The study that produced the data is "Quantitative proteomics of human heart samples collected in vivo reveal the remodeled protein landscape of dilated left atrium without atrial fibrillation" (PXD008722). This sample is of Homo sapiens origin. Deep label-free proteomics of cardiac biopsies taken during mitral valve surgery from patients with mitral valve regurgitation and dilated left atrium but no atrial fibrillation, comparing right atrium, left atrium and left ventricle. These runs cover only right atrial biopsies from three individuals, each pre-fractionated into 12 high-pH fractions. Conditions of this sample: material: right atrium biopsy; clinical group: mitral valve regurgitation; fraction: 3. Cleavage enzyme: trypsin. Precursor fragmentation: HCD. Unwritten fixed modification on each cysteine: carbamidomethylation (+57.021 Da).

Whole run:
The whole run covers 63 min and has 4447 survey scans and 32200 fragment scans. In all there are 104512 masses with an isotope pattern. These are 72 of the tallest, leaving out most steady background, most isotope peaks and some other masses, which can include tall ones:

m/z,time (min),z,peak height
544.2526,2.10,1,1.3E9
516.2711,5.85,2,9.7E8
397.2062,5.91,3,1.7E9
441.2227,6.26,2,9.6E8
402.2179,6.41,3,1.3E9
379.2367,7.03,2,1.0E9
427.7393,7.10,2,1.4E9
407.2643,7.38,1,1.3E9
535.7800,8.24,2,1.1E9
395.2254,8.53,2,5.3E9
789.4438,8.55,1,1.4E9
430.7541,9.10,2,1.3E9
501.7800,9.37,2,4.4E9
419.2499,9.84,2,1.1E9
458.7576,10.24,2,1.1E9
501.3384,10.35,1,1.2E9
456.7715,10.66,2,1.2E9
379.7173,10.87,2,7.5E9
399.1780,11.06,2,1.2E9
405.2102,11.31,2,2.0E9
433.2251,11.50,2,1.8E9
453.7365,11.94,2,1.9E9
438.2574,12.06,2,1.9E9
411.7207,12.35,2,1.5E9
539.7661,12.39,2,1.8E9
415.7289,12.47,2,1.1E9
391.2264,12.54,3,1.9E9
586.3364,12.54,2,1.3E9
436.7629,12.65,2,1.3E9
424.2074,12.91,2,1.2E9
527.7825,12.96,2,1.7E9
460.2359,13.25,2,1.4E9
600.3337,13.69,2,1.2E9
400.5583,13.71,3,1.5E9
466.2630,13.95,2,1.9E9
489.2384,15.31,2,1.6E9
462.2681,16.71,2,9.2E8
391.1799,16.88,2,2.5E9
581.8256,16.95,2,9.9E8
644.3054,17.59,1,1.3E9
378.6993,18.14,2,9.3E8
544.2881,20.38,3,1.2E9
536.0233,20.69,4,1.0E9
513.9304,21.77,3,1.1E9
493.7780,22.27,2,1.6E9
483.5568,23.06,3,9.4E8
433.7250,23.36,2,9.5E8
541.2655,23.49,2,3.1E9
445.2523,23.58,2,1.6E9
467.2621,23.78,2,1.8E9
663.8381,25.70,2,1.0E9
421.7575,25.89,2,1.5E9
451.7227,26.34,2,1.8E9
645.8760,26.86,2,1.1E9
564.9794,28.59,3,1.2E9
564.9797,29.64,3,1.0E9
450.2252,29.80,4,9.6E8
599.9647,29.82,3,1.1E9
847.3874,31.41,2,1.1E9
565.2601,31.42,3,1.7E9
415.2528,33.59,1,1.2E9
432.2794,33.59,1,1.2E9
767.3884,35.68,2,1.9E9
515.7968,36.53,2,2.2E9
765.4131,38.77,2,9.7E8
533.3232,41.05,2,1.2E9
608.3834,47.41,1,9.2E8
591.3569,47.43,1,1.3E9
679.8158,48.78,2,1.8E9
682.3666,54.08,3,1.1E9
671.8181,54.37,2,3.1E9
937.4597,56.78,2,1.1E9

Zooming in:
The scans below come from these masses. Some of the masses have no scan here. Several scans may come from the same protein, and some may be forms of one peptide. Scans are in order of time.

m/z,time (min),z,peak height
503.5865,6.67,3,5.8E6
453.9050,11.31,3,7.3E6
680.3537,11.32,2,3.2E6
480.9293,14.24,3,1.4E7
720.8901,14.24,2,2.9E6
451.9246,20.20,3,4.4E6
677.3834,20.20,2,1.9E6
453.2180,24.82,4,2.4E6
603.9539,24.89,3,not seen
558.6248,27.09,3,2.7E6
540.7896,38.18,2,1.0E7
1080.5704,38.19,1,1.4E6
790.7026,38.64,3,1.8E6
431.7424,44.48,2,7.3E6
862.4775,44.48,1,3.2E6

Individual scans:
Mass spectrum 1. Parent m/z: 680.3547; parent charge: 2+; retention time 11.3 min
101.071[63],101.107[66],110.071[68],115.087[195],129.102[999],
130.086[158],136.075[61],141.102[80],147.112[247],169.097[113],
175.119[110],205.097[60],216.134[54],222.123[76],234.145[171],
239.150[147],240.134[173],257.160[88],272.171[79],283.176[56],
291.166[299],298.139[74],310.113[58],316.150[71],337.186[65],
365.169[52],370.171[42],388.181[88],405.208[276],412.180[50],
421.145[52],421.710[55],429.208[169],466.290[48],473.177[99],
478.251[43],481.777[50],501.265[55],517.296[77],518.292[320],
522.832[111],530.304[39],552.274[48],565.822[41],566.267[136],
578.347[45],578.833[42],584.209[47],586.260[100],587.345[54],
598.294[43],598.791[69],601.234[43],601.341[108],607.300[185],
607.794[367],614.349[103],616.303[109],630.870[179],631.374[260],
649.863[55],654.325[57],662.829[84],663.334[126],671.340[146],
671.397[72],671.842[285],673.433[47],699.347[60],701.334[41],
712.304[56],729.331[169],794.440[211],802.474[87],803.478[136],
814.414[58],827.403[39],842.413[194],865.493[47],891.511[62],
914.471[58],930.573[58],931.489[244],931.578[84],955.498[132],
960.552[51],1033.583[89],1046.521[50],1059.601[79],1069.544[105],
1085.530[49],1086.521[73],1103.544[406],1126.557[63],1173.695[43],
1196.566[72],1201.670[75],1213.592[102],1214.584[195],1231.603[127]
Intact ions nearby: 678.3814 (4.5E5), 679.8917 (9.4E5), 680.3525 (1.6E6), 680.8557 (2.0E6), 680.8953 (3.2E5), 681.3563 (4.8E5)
Explained peaks:
  147.112 y1
  234.145 y2
  291.166 y3
  405.208 y4
  518.292 y5
  631.374 y6
  794.440 y7
  931.489 y8
  1046.521 y9
  1103.544 y10
  552.274 y10++
  1231.603 y11
  616.303 y11++
  257.160 b2
  429.208 b4
  566.267 b5
  729.331 b6
  365.169 b6++
  842.413 b7
  421.710 b7++
  955.498 b8
  478.251 b8++
  1069.544 b9
  1126.557 b10
  1213.592 b11
  607.300 b11++
  129.102 y1-H2O
  130.086 y1-NH3
  216.134 y2-H2O
  388.181 y4-NH3
  501.265 y5-NH3
  614.349 y6-NH3
  914.471 y8-NH3
  1085.530 y10-H2O
  1086.521 y10-NH3
  1214.584 y11-NH3
  607.794 y11-NH3++
  239.150 b2-H2O
  240.134 b2-NH3
  412.180 b4-NH3
  712.304 b6-NH3
  1196.566 b11-NH3
  598.294 b11-H2O++
  598.791 b11-NH3++
  101.107 a1
  701.334 a6
  814.414 a7
  671.842 parent-NH3++
  310.113 internal GDH
  473.177 internal GDHY
  101.071 imm Q
  110.071 imm H
  136.075 imm Y
ID: KQGDHYILNGSK (99%)
From: Isobutyryl-CoA dehydrogenase, mitochondrial (ACAD8, Q9UKU7)

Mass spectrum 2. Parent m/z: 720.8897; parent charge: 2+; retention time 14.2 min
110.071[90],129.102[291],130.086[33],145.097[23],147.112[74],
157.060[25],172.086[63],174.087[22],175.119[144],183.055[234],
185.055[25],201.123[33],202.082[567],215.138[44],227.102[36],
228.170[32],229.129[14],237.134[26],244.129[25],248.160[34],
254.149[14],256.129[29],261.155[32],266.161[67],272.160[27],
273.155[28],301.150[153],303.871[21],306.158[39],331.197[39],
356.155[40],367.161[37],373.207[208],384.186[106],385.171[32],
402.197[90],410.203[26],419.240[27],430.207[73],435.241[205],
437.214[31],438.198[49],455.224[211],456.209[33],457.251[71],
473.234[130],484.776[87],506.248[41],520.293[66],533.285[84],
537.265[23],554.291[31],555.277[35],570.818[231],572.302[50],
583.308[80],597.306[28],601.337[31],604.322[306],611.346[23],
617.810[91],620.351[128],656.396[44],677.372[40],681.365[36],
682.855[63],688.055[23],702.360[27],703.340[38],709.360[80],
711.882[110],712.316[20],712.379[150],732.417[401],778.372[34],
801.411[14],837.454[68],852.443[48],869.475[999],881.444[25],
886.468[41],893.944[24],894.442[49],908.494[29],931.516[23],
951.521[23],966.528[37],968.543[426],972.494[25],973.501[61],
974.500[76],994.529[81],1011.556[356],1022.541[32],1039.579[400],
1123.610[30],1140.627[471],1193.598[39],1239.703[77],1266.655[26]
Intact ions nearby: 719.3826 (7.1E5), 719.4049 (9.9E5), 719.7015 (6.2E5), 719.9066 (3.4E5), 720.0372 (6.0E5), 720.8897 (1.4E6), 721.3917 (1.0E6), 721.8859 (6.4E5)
Explained peaks:
  175.119 y1
  306.158 y2
  419.240 y3
  533.285 y4
  604.322 y5
  732.417 y6
  869.475 y7
  435.241 y7++
  968.543 y8
  484.776 y8++
  1039.579 y9
  520.293 y9++
  1140.627 y10
  570.818 y10++
  1239.703 y11
  620.351 y11++
  677.372 y12++
  202.082 b2
  301.150 b3
  402.197 b4
  473.234 b5
  572.302 b6
  709.360 b7
  837.454 b8
  908.494 b9
  1022.541 b10
  1266.655 b12
  852.443 y7-NH3
  951.521 y8-NH3
  1123.610 y10-NH3
  611.346 y11-H2O++
  185.055 b2-NH3
  384.186 b4-H2O
  385.171 b4-NH3
  455.224 b5-H2O
  456.209 b5-NH3
  554.291 b6-H2O
  555.277 b6-NH3
  174.087 a2
  273.155 a3
  681.365 a7
  711.882 parent-H2O++
  712.379 parent-NH3++
  201.123 internal VT
  237.134 internal VH
  254.149 internal VTA-H2O
  266.161 internal HK
  272.160 internal VTA
  110.071 imm H
ID: SNVTAVHKANIMR (99%)
From: Isocitrate dehydrogenase [NAD] subunit alpha, mitochondrial (IDH3A, P50213)

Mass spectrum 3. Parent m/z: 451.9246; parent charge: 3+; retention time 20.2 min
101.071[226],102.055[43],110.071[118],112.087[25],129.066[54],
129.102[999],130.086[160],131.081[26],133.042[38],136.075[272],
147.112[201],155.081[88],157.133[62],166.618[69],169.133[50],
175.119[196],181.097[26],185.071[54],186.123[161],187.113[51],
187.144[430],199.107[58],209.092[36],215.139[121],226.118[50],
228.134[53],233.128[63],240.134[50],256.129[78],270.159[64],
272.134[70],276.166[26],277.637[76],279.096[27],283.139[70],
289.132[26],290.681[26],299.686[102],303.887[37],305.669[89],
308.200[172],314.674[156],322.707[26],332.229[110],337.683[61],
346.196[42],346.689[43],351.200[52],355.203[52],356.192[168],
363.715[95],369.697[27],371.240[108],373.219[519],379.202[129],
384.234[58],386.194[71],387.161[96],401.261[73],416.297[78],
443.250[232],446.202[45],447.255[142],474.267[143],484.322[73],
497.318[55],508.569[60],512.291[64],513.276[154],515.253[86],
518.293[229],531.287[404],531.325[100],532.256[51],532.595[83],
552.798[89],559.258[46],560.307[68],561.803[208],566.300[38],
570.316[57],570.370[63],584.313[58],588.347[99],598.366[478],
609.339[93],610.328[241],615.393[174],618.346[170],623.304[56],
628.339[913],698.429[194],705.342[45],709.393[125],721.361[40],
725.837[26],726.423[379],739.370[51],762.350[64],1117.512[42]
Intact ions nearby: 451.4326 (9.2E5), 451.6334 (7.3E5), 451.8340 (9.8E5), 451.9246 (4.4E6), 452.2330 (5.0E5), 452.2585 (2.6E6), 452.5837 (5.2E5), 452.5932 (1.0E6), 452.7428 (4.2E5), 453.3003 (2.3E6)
Explained peaks:
  175.119 y1
  276.166 y2
  373.219 y3
  187.113 y3++
  474.267 y4
  531.287 y5
  628.339 y6
  314.674 y6++
  570.316 y10++
  215.139 b2
  371.240 b3
  186.123 b3++
  484.322 b4
  598.366 b5
  299.686 b5++
  726.423 b6
  363.715 b6++
  356.192 y3-NH3
  513.276 y5-H2O
  610.328 y6-H2O
  305.669 y6-H2O++
  739.370 y7-NH3
  369.697 y7-H2O++
  561.803 y10-NH3++
  618.346 y11-NH3++
  290.681 b5-H2O++
  709.393 b6-NH3
  187.144 a2
  570.370 a5
  698.429 a6
  155.081 internal PG
  181.097 internal TP-H2O
  199.107 internal TP
  226.118 internal QP
  228.134 internal LN
  256.129 internal PGT
  283.139 internal QPG
  384.234 internal RLN
  497.318 internal LRLN
  512.291 internal RLNQ
  101.071 imm Q
  112.087 imm R-NH3
ID: TLRLNQPGTPTR (99%)
From: Dual specificity mitogen-activated protein kinase kinase 2 (MAP2K2, P36507)

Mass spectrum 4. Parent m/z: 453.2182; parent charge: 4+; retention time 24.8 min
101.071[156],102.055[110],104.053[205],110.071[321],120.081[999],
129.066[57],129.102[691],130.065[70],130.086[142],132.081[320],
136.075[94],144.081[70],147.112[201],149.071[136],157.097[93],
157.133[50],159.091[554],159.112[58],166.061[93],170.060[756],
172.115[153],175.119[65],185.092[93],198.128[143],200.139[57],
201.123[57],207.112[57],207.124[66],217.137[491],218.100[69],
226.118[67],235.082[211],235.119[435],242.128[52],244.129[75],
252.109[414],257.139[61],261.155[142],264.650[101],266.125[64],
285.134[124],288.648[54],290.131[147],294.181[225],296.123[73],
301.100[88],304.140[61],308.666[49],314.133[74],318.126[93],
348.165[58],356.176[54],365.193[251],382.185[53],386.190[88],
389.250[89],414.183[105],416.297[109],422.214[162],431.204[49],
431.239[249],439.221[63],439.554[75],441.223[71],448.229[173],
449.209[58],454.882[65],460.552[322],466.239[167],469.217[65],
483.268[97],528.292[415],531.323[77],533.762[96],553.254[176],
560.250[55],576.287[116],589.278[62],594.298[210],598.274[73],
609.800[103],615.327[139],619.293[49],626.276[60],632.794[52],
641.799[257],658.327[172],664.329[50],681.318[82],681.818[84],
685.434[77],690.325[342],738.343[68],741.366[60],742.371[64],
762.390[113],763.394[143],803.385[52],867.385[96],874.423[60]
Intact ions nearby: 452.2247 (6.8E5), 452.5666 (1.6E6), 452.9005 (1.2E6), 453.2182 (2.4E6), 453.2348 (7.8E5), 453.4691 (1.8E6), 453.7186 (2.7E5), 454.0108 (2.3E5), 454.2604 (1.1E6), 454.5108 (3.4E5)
Explained peaks:
  147.112 y1
  261.155 y2
  389.250 y3
  738.343 y6
  867.385 y7
  533.762 y9++
  356.176 y9+++
  641.799 y11++
  690.325 y12++
  460.552 y12+++
  318.126 b2
  129.102 y1-H2O
  130.086 y1-NH3
  244.129 y2-NH3
  589.278 y10-H2O++
  609.800 y11-CH4SO++
  632.794 y11-H2O++
  658.327 y12-CH4SO++
  681.318 y12-H2O++
  681.818 y12-NH3++
  803.385 y14-H2O++
  290.131 a2
  296.123 internal PSE-H2O
  314.133 internal PSE
  102.055 imm E
  104.053 imm M
  159.091 imm W
ID: WMIPSEAKESM[+15.9949]DKNK (99%)
From: Isocitrate dehydrogenase [NAD] subunit alpha, mitochondrial (IDH3A, P50213)
Likely interfering peptide: NHLTQFSPHFK/3 at m/z 452.57, with b2 252.109, y2 294.181, b3 365.193, y3 431.239, b4 466.239, y4 528.292, b5 594.298, y5 615.327, b6 741.366, y6 762.390

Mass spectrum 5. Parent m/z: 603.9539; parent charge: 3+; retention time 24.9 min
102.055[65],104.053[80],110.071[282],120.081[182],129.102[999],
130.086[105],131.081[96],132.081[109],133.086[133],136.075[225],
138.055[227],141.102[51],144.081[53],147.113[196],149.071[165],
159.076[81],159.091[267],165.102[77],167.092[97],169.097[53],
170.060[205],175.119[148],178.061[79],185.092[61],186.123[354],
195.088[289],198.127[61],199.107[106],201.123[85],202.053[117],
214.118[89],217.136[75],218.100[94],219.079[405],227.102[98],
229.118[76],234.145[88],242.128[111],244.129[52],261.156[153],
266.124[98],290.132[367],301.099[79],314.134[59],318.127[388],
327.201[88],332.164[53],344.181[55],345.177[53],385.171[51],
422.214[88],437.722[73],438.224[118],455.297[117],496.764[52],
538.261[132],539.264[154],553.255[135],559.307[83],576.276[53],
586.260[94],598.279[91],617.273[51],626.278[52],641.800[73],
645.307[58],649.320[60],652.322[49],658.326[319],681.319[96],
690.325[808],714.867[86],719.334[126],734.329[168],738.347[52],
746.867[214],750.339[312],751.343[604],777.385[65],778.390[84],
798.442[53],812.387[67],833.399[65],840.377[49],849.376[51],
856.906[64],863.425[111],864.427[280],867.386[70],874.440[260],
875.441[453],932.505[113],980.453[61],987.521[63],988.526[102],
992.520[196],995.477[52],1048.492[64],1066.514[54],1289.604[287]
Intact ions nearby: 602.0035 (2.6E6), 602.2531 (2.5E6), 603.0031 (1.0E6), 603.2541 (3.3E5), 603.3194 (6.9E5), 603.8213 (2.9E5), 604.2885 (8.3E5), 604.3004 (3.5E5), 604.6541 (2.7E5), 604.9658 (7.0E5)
The same neutral mass as scan 4, at another charge and at about the same time. Recurring here: that scan's b2, y1, y2, y6, y7, y11++ and y12++.
Explained peaks:
  147.113 y1
  261.156 y2
  131.081 y2++
  738.347 y6
  867.386 y7
  995.477 y8
  1066.514 y9
  598.279 y10++
  641.800 y11++
  690.325 y12++
  746.867 y13++
  812.387 y14++
  318.127 b2
  129.102 y1-H2O
  130.086 y1-NH3
  244.129 y2-NH3
  849.376 y7-H2O
  658.326 y12-CH4SO++
  681.319 y12-H2O++
  714.867 y13-CH4SO++
  290.132 a2
  314.134 internal PSE
  345.177 internal KES
  385.171 internal PSEA
  102.055 imm E
  104.053 imm M
  159.091 imm W
ID: WMIPSEAKESM[+15.9949]DKNK (99%)
From: Isocitrate dehydrogenase [NAD] subunit alpha, mitochondrial (IDH3A, P50213)

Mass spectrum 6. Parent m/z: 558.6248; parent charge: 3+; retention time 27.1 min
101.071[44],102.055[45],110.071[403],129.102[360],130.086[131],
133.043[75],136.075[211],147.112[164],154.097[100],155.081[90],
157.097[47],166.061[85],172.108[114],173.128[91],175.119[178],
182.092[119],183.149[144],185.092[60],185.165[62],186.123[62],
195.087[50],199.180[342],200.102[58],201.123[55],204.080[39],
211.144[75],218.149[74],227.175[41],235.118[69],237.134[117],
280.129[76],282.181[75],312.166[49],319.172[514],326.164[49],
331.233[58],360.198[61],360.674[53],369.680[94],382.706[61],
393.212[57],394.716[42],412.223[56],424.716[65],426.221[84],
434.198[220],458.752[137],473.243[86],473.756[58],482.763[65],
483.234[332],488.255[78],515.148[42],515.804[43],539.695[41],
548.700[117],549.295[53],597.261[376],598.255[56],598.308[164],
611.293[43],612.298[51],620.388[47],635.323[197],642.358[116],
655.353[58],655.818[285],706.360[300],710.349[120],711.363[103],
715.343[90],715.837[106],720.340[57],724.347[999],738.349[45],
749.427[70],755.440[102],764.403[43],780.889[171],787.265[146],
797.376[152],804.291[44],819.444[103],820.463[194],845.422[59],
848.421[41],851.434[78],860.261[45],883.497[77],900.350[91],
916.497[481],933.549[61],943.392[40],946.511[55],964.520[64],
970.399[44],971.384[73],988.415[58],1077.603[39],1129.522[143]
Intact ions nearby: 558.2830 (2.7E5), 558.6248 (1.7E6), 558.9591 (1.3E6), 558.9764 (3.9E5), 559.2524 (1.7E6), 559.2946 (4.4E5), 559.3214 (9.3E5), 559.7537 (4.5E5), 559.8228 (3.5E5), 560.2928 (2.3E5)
Explained peaks:
  175.119 y1
  319.172 y3
  434.198 y4
  597.261 y5
  710.349 y6
  797.376 y7
  598.308 y10++
  655.818 y11++
  724.347 y12++
  483.234 y12+++
  780.889 y13++
  227.175 b2
  764.403 b6
  382.706 b6++
  964.520 b8
  482.763 b8++
  1077.603 b9
  715.343 y12-H2O++
  715.837 y12-NH3++
  946.511 b8-H2O
  473.756 b8-H2O++
  199.180 a2
  173.128 internal LS-CO
  201.123 internal LS
  102.055 imm E
  110.071 imm H
  136.075 imm Y
ID: LIHDRELSLYDGSR (99%)
From: von Willebrand factor A domain-containing protein 8 (VWA8, A3KMH1)
Likely interfering peptide: SPIAEAVFRK/2 at m/z 559.32, with y1 147.112, b2 185.092, y5 620.388, y6 749.427, y7 820.463, y8 933.549

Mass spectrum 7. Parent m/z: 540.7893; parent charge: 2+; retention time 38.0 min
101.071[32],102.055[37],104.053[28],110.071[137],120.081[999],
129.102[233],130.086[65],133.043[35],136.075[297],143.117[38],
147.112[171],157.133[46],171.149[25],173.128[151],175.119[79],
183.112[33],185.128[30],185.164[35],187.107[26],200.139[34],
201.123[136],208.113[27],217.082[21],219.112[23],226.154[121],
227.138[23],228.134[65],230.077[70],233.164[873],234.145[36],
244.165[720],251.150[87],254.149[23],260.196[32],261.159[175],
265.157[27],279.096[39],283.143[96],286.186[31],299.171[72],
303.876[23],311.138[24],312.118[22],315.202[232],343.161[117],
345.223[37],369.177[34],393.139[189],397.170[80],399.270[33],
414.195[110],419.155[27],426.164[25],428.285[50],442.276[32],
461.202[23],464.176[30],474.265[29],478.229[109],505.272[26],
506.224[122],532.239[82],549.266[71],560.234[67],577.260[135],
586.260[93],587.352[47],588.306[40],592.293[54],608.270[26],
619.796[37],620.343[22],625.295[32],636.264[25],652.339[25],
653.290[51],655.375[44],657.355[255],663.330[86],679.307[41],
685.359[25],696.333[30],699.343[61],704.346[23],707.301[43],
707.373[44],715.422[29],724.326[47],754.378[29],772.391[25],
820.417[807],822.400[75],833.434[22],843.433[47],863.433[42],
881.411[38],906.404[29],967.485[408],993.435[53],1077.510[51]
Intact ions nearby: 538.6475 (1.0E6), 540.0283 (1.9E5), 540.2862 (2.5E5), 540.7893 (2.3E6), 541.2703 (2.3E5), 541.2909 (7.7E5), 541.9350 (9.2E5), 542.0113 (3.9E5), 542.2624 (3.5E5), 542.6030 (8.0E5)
Explained peaks:
  147.112 y1
  244.165 y2
  315.202 y3
  428.285 y4
  657.355 y6
  820.417 y7
  967.485 y8
  261.159 b2
  653.290 b5
  129.102 y1-H2O
  130.086 y1-NH3
  226.154 y2-H2O
  227.138 y2-NH3
  636.264 b5-NH3
  233.164 a2
  625.295 a5
  157.133 internal LA-CO
  185.128 internal LA
  200.139 internal NL-CO
  228.134 internal NL
  230.077 internal DN
  279.096 internal YD
  283.143 internal FY-CO
  299.171 internal NLA
  311.138 internal FY
  343.161 internal DNL
  393.139 internal YDN
  414.195 internal DNLA
  426.164 internal FYD
  506.224 internal YDNL
  120.081 imm F
  136.075 imm Y
ID: IFYDNLAPK (99%)
From: Cytosolic 5'-nucleotidase 1A (NT5C1A, Q9BXI3)

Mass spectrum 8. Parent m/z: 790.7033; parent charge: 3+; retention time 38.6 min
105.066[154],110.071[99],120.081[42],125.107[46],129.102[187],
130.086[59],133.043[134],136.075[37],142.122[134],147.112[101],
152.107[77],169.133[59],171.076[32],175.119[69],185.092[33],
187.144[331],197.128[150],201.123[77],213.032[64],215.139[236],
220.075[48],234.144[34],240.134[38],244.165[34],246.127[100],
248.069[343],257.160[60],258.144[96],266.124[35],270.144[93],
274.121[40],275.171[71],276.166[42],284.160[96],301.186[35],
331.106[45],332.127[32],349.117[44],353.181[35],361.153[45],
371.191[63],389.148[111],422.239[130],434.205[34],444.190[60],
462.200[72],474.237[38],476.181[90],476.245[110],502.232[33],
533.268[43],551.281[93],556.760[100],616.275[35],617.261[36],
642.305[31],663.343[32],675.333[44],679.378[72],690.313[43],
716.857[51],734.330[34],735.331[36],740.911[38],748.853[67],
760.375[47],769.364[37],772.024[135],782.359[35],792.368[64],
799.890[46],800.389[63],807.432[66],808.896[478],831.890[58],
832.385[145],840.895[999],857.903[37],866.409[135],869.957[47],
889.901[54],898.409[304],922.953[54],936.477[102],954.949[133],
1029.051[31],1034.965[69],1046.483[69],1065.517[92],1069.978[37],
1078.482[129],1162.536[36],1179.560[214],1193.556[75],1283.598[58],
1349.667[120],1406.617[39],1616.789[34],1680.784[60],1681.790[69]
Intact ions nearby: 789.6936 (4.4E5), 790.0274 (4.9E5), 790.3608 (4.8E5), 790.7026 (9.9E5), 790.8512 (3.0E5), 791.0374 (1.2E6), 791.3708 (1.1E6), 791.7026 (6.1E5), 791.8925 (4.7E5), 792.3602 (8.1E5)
Explained peaks:
  147.112 y1
  275.171 y2
  422.239 y3
  551.281 y4
  679.378 y5
  807.432 y6
  936.477 y7
  1065.517 y8
  1179.560 y9
  1349.667 y11
  675.333 y11++
  748.853 y12++
  792.368 y13++
  1680.784 y14
  840.895 y14++
  898.409 y15++
  954.949 y16++
  1034.965 y17++
  1078.482 y18++
  215.139 b2
  462.200 b4
  690.313 b6
  129.102 y1-H2O
  130.086 y1-NH3
  257.160 y2-H2O
  258.144 y2-NH3
  533.268 y4-H2O
  1162.536 y9-NH3
  716.857 y12-CH4SO++
  760.375 y13-CH4SO++
  1616.789 y14-CH4SO
  808.896 y14-CH4SO++
  831.890 y14-H2O++
  832.385 y14-NH3++
  866.409 y15-CH4SO++
  889.901 y15-NH3++
  922.953 y16-CH4SO++
  1046.483 y18-CH4SO++
  1069.978 y18-NH3++
  197.128 b2-H2O
  284.160 b3-H2O
  444.190 b4-H2O
  187.144 a2
  434.205 a4
  769.364 parent-CH4SO+++
  185.092 internal PS
  220.075 internal SC-CO
  246.127 internal CI-CO
  248.069 internal SC
  274.121 internal CI
  331.106 internal TSC-H2O
  332.127 internal PSM[+15.9949]
  349.117 internal TSC
  361.153 internal SCI
  389.148 internal CID
  476.181 internal SCID
  502.232 internal PSM[+15.9949]GL
  616.275 internal PSM[+15.9949]GLN
  120.081 imm F
  133.043 imm C(cam)
  1681.790 y14 iso1
ID: LTSCIDPSM[+15.9949]GLNEEQKEFQK (99%)
From: Isobutyryl-CoA dehydrogenase, mitochondrial (ACAD8, Q9UKU7)

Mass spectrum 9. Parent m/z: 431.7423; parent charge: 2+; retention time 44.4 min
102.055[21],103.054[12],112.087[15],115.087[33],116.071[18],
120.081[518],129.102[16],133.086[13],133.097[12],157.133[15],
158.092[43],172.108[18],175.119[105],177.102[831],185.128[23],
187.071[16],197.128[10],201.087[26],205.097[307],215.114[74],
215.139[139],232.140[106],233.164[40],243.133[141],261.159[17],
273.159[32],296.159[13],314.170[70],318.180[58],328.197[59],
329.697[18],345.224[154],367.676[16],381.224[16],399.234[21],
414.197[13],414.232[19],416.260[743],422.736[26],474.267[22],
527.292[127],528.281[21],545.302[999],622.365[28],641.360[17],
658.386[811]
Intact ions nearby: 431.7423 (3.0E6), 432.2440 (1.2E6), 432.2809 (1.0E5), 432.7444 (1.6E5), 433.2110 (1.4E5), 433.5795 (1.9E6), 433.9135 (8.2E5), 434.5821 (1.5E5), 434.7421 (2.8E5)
Explained peaks:
  175.119 y1
  232.140 y2
  345.224 y3
  416.260 y4
  545.302 y5
  658.386 y6
  329.697 y6++
  205.097 b2
  318.180 b3
  158.092 y1-NH3
  215.114 y2-NH3
  328.197 y3-NH3
  399.234 y4-NH3
  527.292 y5-H2O
  528.281 y5-NH3
  641.360 y6-NH3
  177.102 a2
  422.736 parent-H2O++
  157.133 internal AL-CO
  185.128 internal AL
  201.087 internal EA
  215.139 internal LE-CO
  233.164 internal FL-CO
  243.133 internal LE
  261.159 internal FL
  296.159 internal LEA-H2O
  314.170 internal LEA
  102.055 imm E
  112.087 imm R-NH3
  120.081 imm F
ID: GFLEALGR (99%)
From: Cytosolic 5'-nucleotidase 1A (NT5C1A, Q9BXI3)

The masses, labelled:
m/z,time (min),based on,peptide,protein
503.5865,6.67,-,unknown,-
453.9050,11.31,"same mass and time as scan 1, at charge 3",KQGDHYILNGSK,ACAD8
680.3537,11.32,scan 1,KQGDHYILNGSK,ACAD8
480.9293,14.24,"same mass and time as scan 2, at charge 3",SNVTAVHKANIMR,IDH3A
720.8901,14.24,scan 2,SNVTAVHKANIMR,IDH3A
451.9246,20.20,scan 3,TLRLNQPGTPTR,MAP2K2
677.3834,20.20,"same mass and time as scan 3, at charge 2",TLRLNQPGTPTR,MAP2K2
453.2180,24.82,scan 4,WMIPSEAKESM[+15.9949]DKNK,IDH3A
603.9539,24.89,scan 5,WMIPSEAKESM[+15.9949]DKNK,IDH3A
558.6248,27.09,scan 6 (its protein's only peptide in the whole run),LIHDRELSLYDGSR,VWA8 (rests on one peptide)
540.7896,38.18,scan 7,IFYDNLAPK,NT5C1A
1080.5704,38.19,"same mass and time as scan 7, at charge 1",IFYDNLAPK,NT5C1A
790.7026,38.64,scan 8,LTSCIDPSM[+15.9949]GLNEEQKEFQK,ACAD8
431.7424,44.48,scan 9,GFLEALGR,NT5C1A
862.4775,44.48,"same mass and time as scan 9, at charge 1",GFLEALGR,NT5C1A

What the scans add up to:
- Scans 1 and 8: 2 peptides of Isobutyryl-CoA dehydrogenase, mitochondrial (ACAD8, Q9UKU7). These scans cover residues 31-50 and 178-189 of its 415 residues.
- Scans 2, 4 and 5: 2 peptides of Isocitrate dehydrogenase [NAD] subunit alpha, mitochondrial (IDH3A, P50213). These scans cover residues 78-92 and 193-205 of its 366 residues.
- Scans 7 and 9: 2 peptides of Cytosolic 5'-nucleotidase 1A (NT5C1A, Q9BXI3). These scans cover residues 32-40 and 252-259 of its 368 residues.